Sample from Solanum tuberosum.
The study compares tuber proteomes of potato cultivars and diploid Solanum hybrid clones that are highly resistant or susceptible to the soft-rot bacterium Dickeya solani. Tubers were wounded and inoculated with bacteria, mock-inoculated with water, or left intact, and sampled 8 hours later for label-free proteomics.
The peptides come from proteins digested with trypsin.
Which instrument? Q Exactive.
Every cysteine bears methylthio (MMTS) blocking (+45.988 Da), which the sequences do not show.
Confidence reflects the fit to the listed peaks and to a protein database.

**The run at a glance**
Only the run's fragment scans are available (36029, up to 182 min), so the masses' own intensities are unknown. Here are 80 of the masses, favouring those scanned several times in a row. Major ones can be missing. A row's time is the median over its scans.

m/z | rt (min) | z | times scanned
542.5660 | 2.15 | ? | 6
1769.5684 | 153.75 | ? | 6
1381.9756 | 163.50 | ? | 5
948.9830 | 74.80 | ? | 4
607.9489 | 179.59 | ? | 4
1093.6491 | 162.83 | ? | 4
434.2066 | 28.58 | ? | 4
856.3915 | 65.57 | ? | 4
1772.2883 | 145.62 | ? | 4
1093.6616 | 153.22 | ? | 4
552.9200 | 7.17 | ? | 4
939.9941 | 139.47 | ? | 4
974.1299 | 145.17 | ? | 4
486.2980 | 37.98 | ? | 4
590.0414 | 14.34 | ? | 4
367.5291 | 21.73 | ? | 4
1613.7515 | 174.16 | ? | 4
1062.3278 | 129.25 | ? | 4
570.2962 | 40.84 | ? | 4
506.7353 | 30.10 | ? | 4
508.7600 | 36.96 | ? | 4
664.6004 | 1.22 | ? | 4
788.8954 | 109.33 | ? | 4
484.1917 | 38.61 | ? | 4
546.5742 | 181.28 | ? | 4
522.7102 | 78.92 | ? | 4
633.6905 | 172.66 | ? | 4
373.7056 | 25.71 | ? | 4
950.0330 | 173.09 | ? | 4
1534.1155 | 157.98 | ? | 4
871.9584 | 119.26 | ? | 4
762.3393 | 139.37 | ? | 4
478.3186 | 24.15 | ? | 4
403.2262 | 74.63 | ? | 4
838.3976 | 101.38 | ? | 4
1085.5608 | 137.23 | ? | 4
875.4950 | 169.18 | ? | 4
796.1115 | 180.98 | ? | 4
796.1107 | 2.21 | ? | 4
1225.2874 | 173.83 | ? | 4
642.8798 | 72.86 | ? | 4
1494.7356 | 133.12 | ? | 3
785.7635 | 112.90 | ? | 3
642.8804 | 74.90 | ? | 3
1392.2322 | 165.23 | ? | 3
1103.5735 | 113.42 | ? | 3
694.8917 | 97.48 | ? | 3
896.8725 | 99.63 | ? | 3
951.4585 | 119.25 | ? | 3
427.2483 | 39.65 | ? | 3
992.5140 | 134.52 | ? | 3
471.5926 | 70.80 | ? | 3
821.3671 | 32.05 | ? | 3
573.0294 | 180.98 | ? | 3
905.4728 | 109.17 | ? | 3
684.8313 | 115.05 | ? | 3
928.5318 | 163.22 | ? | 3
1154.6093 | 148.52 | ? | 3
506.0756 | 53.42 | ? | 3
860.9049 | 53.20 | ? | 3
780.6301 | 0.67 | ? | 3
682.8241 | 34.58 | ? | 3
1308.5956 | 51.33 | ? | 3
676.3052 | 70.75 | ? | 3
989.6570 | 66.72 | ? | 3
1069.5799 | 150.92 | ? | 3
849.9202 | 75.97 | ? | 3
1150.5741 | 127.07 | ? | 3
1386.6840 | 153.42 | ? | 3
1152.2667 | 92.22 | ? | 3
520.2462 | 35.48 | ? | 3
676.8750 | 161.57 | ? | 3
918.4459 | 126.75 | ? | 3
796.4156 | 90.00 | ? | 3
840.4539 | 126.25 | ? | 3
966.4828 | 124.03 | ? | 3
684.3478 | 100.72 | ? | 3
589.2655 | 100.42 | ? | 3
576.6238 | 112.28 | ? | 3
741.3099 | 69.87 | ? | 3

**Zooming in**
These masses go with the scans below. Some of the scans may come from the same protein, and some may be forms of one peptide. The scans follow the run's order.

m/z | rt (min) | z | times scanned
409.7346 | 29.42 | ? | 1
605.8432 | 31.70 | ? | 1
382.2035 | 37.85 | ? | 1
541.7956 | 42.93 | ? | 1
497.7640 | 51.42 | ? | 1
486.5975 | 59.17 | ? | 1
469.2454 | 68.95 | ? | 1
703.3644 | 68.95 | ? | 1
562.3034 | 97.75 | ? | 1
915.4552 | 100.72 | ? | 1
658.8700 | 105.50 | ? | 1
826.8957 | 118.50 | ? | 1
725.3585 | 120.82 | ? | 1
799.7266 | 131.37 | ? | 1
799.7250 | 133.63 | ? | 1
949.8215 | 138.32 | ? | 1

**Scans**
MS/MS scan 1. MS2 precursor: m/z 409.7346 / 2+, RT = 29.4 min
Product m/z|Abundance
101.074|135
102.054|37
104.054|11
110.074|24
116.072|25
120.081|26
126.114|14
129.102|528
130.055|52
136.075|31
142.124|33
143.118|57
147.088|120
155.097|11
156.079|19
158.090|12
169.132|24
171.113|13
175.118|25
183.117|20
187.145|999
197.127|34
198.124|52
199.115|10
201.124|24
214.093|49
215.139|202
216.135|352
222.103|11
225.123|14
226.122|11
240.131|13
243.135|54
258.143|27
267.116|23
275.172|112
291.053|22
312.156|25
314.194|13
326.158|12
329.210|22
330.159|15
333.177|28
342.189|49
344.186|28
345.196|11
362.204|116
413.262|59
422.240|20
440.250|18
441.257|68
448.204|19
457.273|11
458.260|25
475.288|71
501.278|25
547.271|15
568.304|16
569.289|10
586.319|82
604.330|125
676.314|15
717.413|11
Fragment assignments:
y2+ 275.172
y3+ 362.204
y4+ 475.288
y5+ 604.330
y6+ 717.413
b2+ 215.139
b3+ 344.186
y2-NH3+ 258.143
y4-NH3+ 458.260
y5-H2O+ 586.319
b2-H2O+ 197.127
a2+ 187.145
int. SK-H2O 198.124
int. LS 201.124
int. SK 216.135
int. LE-H2O 225.123
int. LE 243.135
Imm-E 102.054
Candidate: TLELSKQ (98%)
From: glutathione transferase (KY290_027021, A0ABQ7UFF8)

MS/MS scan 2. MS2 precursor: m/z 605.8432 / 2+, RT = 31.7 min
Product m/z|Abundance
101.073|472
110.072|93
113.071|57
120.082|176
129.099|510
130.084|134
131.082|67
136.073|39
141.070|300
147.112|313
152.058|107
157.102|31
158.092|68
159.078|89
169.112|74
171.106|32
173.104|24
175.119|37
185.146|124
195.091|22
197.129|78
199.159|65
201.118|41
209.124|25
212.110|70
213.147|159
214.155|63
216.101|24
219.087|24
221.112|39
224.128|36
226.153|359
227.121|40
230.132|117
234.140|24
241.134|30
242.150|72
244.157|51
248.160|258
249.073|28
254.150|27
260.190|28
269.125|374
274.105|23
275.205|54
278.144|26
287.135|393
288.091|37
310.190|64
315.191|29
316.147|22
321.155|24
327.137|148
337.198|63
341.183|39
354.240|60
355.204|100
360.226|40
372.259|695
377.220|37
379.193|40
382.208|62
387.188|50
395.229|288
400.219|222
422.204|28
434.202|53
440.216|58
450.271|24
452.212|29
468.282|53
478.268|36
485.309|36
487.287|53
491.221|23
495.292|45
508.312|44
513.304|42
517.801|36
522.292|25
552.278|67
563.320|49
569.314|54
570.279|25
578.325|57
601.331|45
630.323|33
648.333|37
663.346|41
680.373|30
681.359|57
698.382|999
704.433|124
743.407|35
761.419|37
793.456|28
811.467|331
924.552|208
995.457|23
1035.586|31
Fragment assignments:
y1+ 147.112
y2+ 275.205
y3+ 372.259
y4+ 487.287
y5+ 601.331
y6+ 698.382
y7+ 811.467
y8+ 924.552
b2+ 159.078
b3+ 287.135
b4+ 400.219
b5+ 513.304
y1-NH3+ 130.084
y6-H2O+ 680.373
y6-NH3+ 681.359
y6-NH3++ 341.183
y7-H2O+ 793.456
y9-NH3+ 1035.586
y9-H2O++ 517.801
b3-H2O+ 269.125
b4-H2O+ 382.208
b5-H2O+ 495.292
a2+ 131.082
a5+ 485.309
int. QL-CO 214.155
int. PK 226.153
int. QL 242.150
int. LPND 440.216
int. PNDPK 552.278
Candidate: GTQLLPNDPKK (99%)
From: glutathione transferase (KY290_027021, A0ABQ7UFF8)

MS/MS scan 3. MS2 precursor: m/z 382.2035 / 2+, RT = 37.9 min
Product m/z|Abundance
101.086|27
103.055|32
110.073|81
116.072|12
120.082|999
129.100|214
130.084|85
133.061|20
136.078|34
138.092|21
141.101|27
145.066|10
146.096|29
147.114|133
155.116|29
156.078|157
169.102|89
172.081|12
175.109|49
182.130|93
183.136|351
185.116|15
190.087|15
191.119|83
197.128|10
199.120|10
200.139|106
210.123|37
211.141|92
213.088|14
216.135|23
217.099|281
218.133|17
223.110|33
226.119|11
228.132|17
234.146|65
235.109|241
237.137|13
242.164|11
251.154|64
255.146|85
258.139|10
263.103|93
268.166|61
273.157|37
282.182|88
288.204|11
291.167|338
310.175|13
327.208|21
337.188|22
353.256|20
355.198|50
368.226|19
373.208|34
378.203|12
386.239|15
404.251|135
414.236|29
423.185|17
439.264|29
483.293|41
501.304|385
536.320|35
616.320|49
Fragment assignments:
y1+ 147.114
y2+ 234.146
y3+ 291.167
y4+ 404.251
y5+ 501.304
y5++ 251.154
b2+ 263.103
y1-NH3+ 130.084
y2-H2O+ 216.135
y3-H2O+ 273.157
y4-H2O+ 386.239
y5-H2O+ 483.293
a2+ 235.109
int. DP 213.088
int. PIG 268.166
int. PIGS 355.198
Imm-F 120.082
Candidate: FDPIGSK (99%)
From: glutathione transferase (KY290_027021, A0ABQ7UFF8)

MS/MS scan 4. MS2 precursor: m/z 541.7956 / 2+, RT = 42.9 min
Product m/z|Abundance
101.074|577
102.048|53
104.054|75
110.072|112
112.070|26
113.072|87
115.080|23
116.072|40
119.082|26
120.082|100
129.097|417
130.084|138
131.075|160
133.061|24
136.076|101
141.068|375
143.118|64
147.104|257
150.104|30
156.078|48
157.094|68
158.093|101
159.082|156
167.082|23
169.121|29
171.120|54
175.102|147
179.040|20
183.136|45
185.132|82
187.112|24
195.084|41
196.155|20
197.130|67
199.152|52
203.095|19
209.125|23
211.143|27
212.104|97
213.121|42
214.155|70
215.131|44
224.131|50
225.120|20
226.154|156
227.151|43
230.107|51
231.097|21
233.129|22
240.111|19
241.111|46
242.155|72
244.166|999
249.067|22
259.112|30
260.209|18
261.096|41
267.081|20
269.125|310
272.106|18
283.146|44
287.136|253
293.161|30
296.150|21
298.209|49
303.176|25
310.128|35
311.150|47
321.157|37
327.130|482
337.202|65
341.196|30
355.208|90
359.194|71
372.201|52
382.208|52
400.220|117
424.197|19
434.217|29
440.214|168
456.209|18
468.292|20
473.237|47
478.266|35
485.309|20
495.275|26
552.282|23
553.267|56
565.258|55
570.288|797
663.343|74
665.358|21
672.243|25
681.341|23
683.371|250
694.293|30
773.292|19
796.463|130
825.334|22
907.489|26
Against scan 2, this peptide measures about 128.10 Da lighter. Shared peaks include that scan's b3+ and b4+. Shifted by that mass: scan 2's y3+ to 244.166 (y2+ here), y4+ to 359.194 (y3+ here), y5+ to 473.237 (y4+ here), y6+ to 570.288 (y5+ here), y7+ to 683.371 (y6+ here).
Fragment assignments:
y2+ 244.166
y3+ 359.194
y4+ 473.237
y5+ 570.288
y6+ 683.371
y7+ 796.463
b3+ 287.136
b4+ 400.220
y2-H2O+ 226.154
y4-NH3+ 456.209
y5-H2O+ 552.282
y5-NH3+ 553.267
y6-H2O+ 665.358
y8-NH3+ 907.489
b2-H2O+ 141.068
b3-H2O+ 269.125
b4-H2O+ 382.208
int. PND 327.130
int. LPND 440.214
Candidate: GTQLLPNDPK (99%)
From: glutathione transferase (KY290_027021, A0ABQ7UFF8)

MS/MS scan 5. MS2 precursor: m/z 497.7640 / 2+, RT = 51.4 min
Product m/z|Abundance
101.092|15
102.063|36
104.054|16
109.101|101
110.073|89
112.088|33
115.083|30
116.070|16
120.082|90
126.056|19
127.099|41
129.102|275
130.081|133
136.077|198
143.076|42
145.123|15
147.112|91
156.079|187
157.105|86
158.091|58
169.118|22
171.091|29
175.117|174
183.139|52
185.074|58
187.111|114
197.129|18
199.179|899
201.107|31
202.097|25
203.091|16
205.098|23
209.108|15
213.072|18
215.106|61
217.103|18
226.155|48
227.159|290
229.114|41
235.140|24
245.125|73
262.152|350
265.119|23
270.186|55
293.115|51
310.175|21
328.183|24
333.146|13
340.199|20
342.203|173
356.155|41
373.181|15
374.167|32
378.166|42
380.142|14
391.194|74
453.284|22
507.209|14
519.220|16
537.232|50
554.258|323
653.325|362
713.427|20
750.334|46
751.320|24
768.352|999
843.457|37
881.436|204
Fragment assignments:
y1+ 175.117
y2+ 262.152
y3+ 391.194
y4+ 554.258
y5+ 653.325
y6+ 768.352
y7+ 881.436
b3+ 342.203
y1-NH3+ 158.091
y2-NH3+ 245.125
y3-H2O+ 373.181
y3-NH3+ 374.167
y4-NH3+ 537.232
y6-NH3+ 751.320
a2+ 199.179
int. YE-CO 265.119
int. YE 293.115
int. DVY 378.166
int. DVYE 507.209
Imm-R-NH3 112.088
Imm-Y 136.077
Candidate: LLDVYESR (99%)
From: glutathione transferase (KY290_027021, A0ABQ7UFF8)

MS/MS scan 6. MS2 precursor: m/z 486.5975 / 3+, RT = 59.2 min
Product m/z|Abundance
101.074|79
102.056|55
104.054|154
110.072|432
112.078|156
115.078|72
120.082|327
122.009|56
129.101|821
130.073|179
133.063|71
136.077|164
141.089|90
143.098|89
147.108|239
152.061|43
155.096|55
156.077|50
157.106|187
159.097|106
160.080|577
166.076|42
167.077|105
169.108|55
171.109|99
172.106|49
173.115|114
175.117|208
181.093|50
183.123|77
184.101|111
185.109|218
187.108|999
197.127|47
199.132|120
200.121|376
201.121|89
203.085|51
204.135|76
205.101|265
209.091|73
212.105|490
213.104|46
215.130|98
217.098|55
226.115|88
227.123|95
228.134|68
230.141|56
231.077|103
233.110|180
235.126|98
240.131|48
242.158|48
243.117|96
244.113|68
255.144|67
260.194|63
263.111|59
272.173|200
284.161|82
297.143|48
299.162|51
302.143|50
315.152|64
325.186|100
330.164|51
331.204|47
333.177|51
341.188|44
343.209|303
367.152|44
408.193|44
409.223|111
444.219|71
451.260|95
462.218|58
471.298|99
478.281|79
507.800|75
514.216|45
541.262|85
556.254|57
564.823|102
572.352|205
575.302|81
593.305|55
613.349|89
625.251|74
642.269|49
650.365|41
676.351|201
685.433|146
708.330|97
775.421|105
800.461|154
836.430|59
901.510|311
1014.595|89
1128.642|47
Fragment assignments:
y1+ 175.117
y3+ 343.209
y3++ 172.106
y5+ 572.352
y6+ 685.433
y7+ 800.461
y8+ 901.510
y8++ 451.260
y9+ 1014.595
y9++ 507.800
y10+ 1128.642
y10++ 564.823
y11++ 613.349
a2+ 205.101
Imm-M 104.054
Candidate: MTPNITDITKPAR (98%)
From: dihydropyrimidine dehydrogenase (NADP(+)) (KY290_020150, A0ABQ7VLE1)

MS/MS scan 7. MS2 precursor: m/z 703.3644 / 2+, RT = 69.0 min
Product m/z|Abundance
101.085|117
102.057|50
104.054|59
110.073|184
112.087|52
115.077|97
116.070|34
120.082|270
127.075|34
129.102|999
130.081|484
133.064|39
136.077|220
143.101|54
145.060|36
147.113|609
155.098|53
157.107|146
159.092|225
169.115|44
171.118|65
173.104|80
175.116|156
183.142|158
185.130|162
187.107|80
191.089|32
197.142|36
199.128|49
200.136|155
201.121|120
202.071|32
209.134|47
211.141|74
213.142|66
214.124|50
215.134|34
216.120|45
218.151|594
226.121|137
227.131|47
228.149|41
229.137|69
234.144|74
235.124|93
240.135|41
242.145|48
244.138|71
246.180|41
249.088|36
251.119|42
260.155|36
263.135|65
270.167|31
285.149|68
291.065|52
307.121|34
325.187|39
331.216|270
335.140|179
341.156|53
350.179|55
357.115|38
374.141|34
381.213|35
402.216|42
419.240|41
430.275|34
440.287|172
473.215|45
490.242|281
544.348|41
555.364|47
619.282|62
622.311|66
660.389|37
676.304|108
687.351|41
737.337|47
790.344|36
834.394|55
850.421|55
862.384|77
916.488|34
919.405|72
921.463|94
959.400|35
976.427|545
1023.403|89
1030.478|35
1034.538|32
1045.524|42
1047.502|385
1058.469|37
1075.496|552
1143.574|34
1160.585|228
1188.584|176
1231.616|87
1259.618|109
Fragment assignments:
y1+ 147.113
y2+ 218.151
y6+ 544.348
y9+ 916.488
b2+ 228.149
b4+ 490.242
b5+ 619.282
b6+ 676.304
b7+ 862.384
b8+ 919.405
b9+ 976.427
b10+ 1075.496
b11+ 1188.584
b12+ 1259.618
y1-H2O+ 129.102
y2-NH3+ 201.121
y11-H2O+ 1160.585
y12-H2O+ 1231.616
b4-NH3+ 473.215
b9-NH3+ 959.400
b10-NH3+ 1058.469
a7+ 834.394
a10+ 1047.502
Imm-R-NH3 112.087
Imm-F 120.082
Imm-W 159.092
Candidate: RAFDEGWGGVIAK (99%)
From: dihydropyrimidine dehydrogenase (NADP(+)) (KY290_020150, A0ABQ7VLE1)

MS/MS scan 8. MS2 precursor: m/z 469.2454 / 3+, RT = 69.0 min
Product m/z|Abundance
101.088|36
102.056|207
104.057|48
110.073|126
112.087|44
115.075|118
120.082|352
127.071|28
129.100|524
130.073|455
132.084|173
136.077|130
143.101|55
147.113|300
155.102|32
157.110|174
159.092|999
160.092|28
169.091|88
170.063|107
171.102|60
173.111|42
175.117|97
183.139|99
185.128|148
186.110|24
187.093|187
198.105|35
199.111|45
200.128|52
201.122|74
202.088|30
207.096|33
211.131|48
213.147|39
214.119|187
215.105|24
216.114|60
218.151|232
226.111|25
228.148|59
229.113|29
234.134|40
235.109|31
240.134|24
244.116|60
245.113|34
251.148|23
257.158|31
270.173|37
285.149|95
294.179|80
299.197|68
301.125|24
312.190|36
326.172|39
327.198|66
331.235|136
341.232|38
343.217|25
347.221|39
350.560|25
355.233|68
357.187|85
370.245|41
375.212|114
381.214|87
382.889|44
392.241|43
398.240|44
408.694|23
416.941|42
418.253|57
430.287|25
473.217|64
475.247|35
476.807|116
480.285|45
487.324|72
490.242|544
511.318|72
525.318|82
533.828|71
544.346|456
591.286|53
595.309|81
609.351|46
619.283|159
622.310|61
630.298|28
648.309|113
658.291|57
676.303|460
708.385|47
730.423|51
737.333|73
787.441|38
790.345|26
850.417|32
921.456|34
Same neutral mass as scan 7, at another charge and at about the same time. Shared peaks include that scan's b2+, b4+, b5+, b6+, y1+, y2+ and y6+.
Fragment assignments:
y1+ 147.113
y2+ 218.151
y3+ 331.235
y5+ 487.324
y6+ 544.346
y7+ 730.423
y8+ 787.441
b2+ 228.148
b3+ 375.212
b4+ 490.242
b5+ 619.283
b6+ 676.303
y2-NH3+ 201.122
b4-NH3+ 473.217
b6-H2O+ 658.291
a3+ 347.221
a5+ 591.286
a6+ 648.309
int. IA 185.128
int. GGV 214.119
Imm-E 102.056
Imm-R-NH3 112.087
Imm-F 120.082
Imm-W 159.092
Candidate: RAFDEGWGGVIAK (99%)
From: dihydropyrimidine dehydrogenase (NADP(+)) (KY290_020150, A0ABQ7VLE1)

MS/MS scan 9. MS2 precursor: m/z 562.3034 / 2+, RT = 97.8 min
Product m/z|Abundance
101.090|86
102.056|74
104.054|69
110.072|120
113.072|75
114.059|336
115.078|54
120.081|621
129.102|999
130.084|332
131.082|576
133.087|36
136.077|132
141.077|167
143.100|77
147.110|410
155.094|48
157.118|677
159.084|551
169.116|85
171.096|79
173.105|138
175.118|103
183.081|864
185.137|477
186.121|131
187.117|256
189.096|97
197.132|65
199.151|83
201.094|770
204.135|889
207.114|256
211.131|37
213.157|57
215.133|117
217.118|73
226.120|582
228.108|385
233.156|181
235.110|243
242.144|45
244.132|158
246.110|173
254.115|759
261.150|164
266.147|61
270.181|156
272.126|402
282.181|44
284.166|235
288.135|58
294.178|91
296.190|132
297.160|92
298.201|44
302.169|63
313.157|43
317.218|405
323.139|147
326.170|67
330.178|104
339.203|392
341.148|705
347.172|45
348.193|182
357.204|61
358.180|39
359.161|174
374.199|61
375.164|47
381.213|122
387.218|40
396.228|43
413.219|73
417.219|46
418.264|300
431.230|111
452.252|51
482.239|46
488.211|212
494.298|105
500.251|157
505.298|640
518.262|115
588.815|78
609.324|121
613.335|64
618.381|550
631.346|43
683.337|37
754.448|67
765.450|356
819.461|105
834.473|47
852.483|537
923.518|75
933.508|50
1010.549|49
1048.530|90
Fragment assignments:
y1+ 147.110
y2+ 204.135
y3+ 317.218
y4+ 418.264
y5+ 505.298
y6+ 618.381
y7+ 765.450
y8+ 852.483
y9+ 923.518
y10+ 1010.549
b3+ 272.126
y1-H2O+ 129.102
y1-NH3+ 130.084
y2-H2O+ 186.121
y8-H2O+ 834.473
b3-H2O+ 254.115
b4-H2O+ 341.148
b5-H2O+ 488.211
a3+ 244.132
int. SAS 246.110
int. LST 302.169
int. SFL-H2O 330.178
int. SFL 348.193
Imm-F 120.081
Candidate: [Acetyl]-ASASFLSTIGK (99%)
From: Short chain alcohol dehydrogenase (KY290_006033, A0ABQ7WFV0)

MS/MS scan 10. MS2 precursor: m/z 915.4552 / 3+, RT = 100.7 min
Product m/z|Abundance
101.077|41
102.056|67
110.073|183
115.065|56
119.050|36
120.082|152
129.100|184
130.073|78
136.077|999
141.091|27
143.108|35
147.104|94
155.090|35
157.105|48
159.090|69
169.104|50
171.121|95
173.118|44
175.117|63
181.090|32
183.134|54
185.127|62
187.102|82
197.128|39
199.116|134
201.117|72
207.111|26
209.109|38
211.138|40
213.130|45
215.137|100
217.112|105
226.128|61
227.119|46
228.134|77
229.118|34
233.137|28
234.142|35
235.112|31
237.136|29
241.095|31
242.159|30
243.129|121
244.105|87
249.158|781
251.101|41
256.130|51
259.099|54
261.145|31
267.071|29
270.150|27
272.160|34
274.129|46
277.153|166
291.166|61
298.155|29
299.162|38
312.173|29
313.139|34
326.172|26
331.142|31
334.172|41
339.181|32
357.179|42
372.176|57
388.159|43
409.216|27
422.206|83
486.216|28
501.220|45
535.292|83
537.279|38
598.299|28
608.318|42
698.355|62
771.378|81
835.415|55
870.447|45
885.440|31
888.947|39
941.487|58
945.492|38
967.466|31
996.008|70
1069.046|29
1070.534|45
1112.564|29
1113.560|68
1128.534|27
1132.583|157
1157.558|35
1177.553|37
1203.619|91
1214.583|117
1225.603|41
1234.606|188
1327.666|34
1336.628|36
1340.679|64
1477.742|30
Fragment assignments:
y2+ 234.142
y3+ 291.166
y4+ 422.206
y5+ 535.292
y6+ 698.355
y7+ 835.415
y10+ 1132.583
y11+ 1203.619
y12+ 1340.679
y13+ 1477.742
y16++ 888.947
y17++ 945.492
y18++ 996.008
y23++ 1234.606
b2+ 277.153
b3+ 334.172
b14++ 771.378
y23-H2O++ 1225.603
a2+ 249.158
int. LA 185.127
int. TL-H2O 197.128
int. TL 215.137
int. LGG 228.134
int. DL 229.118
int. APS 256.130
int. LGGE 357.179
int. PSLHY 598.299
Imm-E 102.056
Imm-H 110.073
Imm-F 120.082
Imm-Y 136.077
Candidate: YLGGESFTLADLHHAPSLHYLMGSK (99%)
From: glutathione transferase (KY290_027021, A0ABQ7UFF8)

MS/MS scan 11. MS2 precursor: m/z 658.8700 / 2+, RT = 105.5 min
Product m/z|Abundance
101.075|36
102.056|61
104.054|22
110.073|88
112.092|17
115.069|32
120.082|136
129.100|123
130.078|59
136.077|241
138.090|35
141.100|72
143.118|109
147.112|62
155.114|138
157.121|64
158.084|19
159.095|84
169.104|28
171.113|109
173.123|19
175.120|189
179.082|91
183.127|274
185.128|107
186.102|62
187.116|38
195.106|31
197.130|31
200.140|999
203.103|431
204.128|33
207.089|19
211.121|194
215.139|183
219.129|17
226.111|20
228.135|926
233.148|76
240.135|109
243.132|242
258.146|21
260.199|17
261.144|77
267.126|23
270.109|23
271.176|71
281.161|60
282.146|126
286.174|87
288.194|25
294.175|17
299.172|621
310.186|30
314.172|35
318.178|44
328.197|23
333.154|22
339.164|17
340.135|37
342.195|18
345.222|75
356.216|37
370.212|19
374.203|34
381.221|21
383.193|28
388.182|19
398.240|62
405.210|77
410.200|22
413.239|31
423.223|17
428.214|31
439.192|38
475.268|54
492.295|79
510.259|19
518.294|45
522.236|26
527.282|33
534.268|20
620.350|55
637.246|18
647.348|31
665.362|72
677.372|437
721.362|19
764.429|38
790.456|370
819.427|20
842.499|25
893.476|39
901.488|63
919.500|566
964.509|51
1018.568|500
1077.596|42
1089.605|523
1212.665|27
Fragment assignments:
y1+ 175.120
y3+ 345.222
y4+ 492.295
y5+ 620.350
y6+ 677.372
y7+ 790.456
y8+ 919.500
y9+ 1018.568
y10+ 1089.605
b2+ 228.135
b3+ 299.172
b4+ 398.240
b5+ 527.282
y3-NH3+ 328.197
y4-NH3+ 475.268
y8-H2O+ 901.488
b3-H2O+ 281.161
b3-NH3+ 282.146
b5-NH3+ 510.259
a2+ 200.140
a3+ 271.176
int. AV-CO 143.118
int. AV 171.113
int. LA 185.128
int. EL-CO 215.139
int. EL 243.132
int. GQF 333.154
int. LAVE 413.239
int. ELGQ 428.214
Imm-E 102.056
Imm-F 120.082
Candidate: NLAVELGQFGIR (99%)
From: Short chain alcohol dehydrogenase (KY290_006033, A0ABQ7WFV0)

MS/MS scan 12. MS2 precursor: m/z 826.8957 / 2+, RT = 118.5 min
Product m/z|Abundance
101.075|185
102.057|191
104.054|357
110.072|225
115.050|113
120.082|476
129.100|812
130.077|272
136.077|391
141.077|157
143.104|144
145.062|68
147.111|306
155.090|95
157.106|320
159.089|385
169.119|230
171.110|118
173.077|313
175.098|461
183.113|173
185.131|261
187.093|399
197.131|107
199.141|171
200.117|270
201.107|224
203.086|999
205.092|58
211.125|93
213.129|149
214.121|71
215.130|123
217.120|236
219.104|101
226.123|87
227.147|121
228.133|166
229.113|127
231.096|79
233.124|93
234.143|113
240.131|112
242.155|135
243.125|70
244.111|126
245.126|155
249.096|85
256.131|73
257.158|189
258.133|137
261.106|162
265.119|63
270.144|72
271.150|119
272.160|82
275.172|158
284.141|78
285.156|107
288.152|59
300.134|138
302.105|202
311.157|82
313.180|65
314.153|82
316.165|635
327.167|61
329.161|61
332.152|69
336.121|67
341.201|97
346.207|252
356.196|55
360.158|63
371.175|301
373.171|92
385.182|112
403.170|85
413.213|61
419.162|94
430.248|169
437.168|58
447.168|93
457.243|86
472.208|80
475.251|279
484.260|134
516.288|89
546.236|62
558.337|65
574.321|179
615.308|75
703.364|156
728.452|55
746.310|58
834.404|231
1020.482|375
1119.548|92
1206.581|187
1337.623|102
Fragment assignments:
y1+ 147.111
y2+ 275.172
y3+ 346.207
y4+ 475.251
y5+ 574.321
y6+ 703.364
y7+ 834.404
y8+ 1020.482
y9+ 1119.548
y10+ 1206.581
y11+ 1337.623
b2+ 203.086
b3+ 316.165
y4-H2O+ 457.243
int. MEV 360.158
int. WME 447.168
int. VWME 546.236
Imm-M 104.054
Candidate: MAIMSVWMEVEAQK (99%)
From: glutathione transferase (KY290_027021, A0ABQ7UFF8)

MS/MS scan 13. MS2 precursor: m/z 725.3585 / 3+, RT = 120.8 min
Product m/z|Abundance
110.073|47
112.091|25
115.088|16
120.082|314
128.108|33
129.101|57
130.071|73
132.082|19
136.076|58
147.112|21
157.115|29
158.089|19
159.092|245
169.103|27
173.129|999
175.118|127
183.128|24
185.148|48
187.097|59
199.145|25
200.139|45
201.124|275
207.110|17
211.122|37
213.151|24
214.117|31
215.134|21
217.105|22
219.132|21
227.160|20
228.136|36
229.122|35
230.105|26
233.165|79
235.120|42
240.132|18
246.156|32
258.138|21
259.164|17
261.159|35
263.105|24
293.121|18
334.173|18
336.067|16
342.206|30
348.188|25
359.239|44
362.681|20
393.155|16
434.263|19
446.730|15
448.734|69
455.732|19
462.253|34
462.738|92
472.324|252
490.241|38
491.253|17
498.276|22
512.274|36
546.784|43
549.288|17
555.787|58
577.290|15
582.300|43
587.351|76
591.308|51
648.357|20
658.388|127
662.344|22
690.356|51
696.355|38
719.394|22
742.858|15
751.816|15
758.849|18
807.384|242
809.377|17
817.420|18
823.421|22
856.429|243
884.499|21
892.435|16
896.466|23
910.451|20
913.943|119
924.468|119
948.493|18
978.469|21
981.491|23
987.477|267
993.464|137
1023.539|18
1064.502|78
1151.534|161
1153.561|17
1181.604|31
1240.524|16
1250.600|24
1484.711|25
Fragment assignments:
y1+ 175.118
y2+ 246.156
y3+ 359.239
y4+ 472.324
y5+ 587.351
y6+ 658.388
y7+ 807.384
y8+ 993.464
y9+ 1064.502
y10+ 1151.534
y11+ 1250.600
y13+ 1484.711
y13++ 742.858
y15++ 856.429
y16++ 913.943
y17++ 987.477
b2+ 201.124
b3+ 348.188
b6+ 690.356
b8+ 924.468
b8++ 462.738
b9+ 1023.539
b9++ 512.274
b10++ 555.787
b11+ 1181.604
b11++ 591.308
b13++ 758.849
y17-H2O++ 978.469
b10-H2O++ 546.784
b11-H2O++ 582.300
a2+ 173.129
int. LF-CO 233.165
int. PH 235.120
int. LF 261.159
int. FD 263.105
int. CAD 336.067
int. ARPH 462.253
int. FDAR 490.241
Imm-H 110.073
Imm-F 120.082
Imm-W 159.092
Candidate: SLFDARPHVSAWCADILAR (99%)
From: glutathione transferase (KY290_027021, A0ABQ7UFF8)

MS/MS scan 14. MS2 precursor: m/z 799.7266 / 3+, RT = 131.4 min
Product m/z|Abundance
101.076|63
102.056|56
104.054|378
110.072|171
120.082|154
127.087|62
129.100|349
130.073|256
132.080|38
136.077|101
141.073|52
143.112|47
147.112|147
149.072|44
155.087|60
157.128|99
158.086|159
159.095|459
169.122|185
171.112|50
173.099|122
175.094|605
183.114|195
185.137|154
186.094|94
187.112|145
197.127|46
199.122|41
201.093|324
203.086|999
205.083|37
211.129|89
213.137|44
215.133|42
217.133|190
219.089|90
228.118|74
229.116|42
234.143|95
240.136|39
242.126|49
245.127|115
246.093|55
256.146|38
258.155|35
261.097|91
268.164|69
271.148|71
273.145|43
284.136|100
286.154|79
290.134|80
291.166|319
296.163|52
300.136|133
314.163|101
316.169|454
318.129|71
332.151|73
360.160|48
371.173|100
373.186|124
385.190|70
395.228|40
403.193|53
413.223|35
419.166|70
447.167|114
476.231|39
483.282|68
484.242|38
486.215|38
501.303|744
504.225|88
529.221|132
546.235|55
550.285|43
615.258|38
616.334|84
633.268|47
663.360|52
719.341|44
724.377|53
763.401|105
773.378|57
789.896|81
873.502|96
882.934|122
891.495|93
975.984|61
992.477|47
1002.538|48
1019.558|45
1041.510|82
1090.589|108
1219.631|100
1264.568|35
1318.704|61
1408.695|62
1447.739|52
Against scan 12, this peptide measures about 744.38 Da heavier. Recurring here: that scan's b2+, b3+ and y1+. Moved by the same mass: scan 12's y2+ to 1019.558 (y9+ here), y3+ to 1090.589 (y10+ here), y4+ to 1219.631 (y11+ here), y5+ to 1318.704 (y12+ here), y6+ to 1447.739 (y13+ here).
Fragment assignments:
y1+ 147.112
y2+ 234.143
y3+ 291.166
y5+ 501.303
y6+ 616.334
y7+ 763.401
y8+ 891.495
y9+ 1019.558
y10+ 1090.589
y11+ 1219.631
y12+ 1318.704
y13+ 1447.739
y13++ 724.377
y14++ 789.896
y15++ 882.934
y17++ 975.984
y18++ 1041.510
b2+ 203.086
b3+ 316.169
y9-NH3+ 1002.538
int. PIG 268.164
int. MEV 360.160
int. SVW 373.186
int. WME 447.167
int. MSVW 504.225
int. VWME 546.235
Imm-E 102.056
Imm-M 104.054
Imm-F 120.082
Candidate: MAIMSVWMEVEAQKFDPIGSK (99%)
From: glutathione transferase (KY290_027021, A0ABQ7UFF8)

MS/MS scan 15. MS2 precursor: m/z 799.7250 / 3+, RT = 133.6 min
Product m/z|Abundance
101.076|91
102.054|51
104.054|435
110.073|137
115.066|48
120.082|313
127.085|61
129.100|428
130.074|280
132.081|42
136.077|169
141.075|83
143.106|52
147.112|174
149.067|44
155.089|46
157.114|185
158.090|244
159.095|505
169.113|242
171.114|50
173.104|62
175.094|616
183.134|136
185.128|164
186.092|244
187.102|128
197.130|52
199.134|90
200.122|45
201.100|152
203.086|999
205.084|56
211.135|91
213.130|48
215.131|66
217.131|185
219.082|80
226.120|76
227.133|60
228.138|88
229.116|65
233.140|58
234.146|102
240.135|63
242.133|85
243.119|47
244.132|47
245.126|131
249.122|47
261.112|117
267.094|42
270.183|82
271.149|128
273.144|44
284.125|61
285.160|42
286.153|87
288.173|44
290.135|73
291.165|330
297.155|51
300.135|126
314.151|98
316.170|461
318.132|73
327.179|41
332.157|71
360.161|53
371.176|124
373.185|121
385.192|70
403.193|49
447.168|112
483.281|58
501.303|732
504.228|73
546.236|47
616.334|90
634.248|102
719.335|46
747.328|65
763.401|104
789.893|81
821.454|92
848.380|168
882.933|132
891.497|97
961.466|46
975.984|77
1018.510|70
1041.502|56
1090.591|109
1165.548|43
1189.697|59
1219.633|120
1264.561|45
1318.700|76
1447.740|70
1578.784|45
Same precursor as scan 14, but 2 min later. The peaks in common include scan 14's y10+, y11+, y12+, y13+, y14++, y15++, y17++ and y18++.
Fragment assignments:
y1+ 147.112
y2+ 234.146
y3+ 291.165
y5+ 501.303
y6+ 616.334
y7+ 763.401
y8+ 891.497
y10+ 1090.591
y11+ 1219.633
y12+ 1318.700
y13+ 1447.740
y14+ 1578.784
y14++ 789.893
y15++ 882.933
y17++ 975.984
y18++ 1041.502
b2+ 203.086
b3+ 316.170
a3+ 288.173
int. MEV 360.161
int. SVW 373.185
int. WME 447.168
int. MSVW 504.228
int. VWME 546.236
Imm-E 102.054
Imm-M 104.054
Imm-F 120.082
Candidate: MAIMSVWMEVEAQKFDPIGSK (99%)
From: glutathione transferase (KY290_027021, A0ABQ7UFF8)

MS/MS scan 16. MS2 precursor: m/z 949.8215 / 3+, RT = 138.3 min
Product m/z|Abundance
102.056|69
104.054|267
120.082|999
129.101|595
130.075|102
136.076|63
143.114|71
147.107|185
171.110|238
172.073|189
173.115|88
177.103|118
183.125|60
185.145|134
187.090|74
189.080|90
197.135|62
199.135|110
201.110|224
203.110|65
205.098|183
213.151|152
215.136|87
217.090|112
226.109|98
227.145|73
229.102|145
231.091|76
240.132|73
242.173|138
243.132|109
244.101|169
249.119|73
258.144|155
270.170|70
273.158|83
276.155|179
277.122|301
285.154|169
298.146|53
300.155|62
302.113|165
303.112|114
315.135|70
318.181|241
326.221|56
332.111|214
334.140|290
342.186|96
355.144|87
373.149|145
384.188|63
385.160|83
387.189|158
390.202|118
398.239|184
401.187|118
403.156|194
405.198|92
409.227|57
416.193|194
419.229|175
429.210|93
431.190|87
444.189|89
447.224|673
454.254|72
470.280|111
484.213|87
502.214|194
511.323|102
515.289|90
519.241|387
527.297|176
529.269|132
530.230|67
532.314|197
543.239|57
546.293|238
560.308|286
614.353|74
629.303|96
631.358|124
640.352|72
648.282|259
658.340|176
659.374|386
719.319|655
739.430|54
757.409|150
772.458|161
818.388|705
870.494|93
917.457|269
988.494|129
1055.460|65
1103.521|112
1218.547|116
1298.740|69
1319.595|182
Fragment assignments:
y2+ 276.155
y3+ 405.198
y4+ 519.241
y5+ 648.282
y6+ 719.319
y7+ 818.388
y8+ 917.457
y9+ 988.494
y10+ 1103.521
y11+ 1218.547
y12+ 1319.595
b2+ 171.110
b3+ 318.181
b4+ 447.224
b5+ 560.308
b6+ 659.374
b7+ 772.458
y1-H2O+ 129.101
y2-H2O+ 258.144
y3-H2O+ 387.189
y4-NH3+ 502.214
y7-NH3++ 401.187
b4-H2O+ 429.210
a4+ 419.229
a5+ 532.314
int. GF-CO 177.103
int. GF 205.098
int. PM 229.102
int. EI 243.132
int. VAE 300.155
int. TDD 332.111
int. GFE 334.140
int. PML 342.186
int. FEI 390.202
int. IKPM 470.280
Imm-E 102.056
Imm-M 104.054
Imm-F 120.082
Candidate: LGFEIVIKPMLGMVTDDAVVAENEEK (99%)
From: glutathione transferase (KY290_027021, A0ABQ7UFF8)

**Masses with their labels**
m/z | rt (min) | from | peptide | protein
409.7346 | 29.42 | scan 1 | TLELSKQ | glutathione transferase (A0ABQ7UFF8)
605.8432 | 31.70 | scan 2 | GTQLLPNDPKK | glutathione transferase (A0ABQ7UFF8)
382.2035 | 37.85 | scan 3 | FDPIGSK | glutathione transferase (A0ABQ7UFF8)
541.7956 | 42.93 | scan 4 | GTQLLPNDPK | glutathione transferase (A0ABQ7UFF8)
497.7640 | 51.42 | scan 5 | LLDVYESR | glutathione transferase (A0ABQ7UFF8)
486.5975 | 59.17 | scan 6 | MTPNITDITKPAR | dihydropyrimidine dehydrogenase (NADP(+)) (A0ABQ7VLE1)
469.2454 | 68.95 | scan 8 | RAFDEGWGGVIAK | dihydropyrimidine dehydrogenase (NADP(+)) (A0ABQ7VLE1)
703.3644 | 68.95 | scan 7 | RAFDEGWGGVIAK | dihydropyrimidine dehydrogenase (NADP(+)) (A0ABQ7VLE1)
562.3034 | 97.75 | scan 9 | [Acetyl]-ASASFLSTIGK | Short chain alcohol dehydrogenase (A0ABQ7WFV0)
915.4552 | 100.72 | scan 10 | YLGGESFTLADLHHAPSLHYLMGSK | glutathione transferase (A0ABQ7UFF8)
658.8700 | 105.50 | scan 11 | NLAVELGQFGIR | Short chain alcohol dehydrogenase (A0ABQ7WFV0)
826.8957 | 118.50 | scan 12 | MAIMSVWMEVEAQK | glutathione transferase (A0ABQ7UFF8)
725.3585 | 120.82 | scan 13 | SLFDARPHVSAWCADILAR | glutathione transferase (A0ABQ7UFF8)
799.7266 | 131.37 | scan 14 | MAIMSVWMEVEAQKFDPIGSK | glutathione transferase (A0ABQ7UFF8)
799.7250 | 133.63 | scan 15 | MAIMSVWMEVEAQKFDPIGSK | glutathione transferase (A0ABQ7UFF8)
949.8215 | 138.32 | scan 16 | LGFEIVIKPMLGMVTDDAVVAENEEK | glutathione transferase (A0ABQ7UFF8)

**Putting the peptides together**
- Scans 1, 2, 3, 4, 5, 10, 12, 13, 14, 15 and 16: 10 peptides of glutathione transferase (KY290_027021, A0ABQ7UFF8). These scans cover residues 82-139, 143-150, 156-180, 183-201 and 207-213 of its 213 residues.
- Scans 6, 7 and 8: 2 peptides of dihydropyrimidine dehydrogenase (NADP(+)) (KY290_020150, A0ABQ7VLE1). These scans cover residues 83-95 and 232-244 of its 429 residues.
- Scans 9 and 11: 2 peptides of Short chain alcohol dehydrogenase (KY290_006033, A0ABQ7WFV0). These scans cover residues 11-21 and 188-199 of its 285 residues.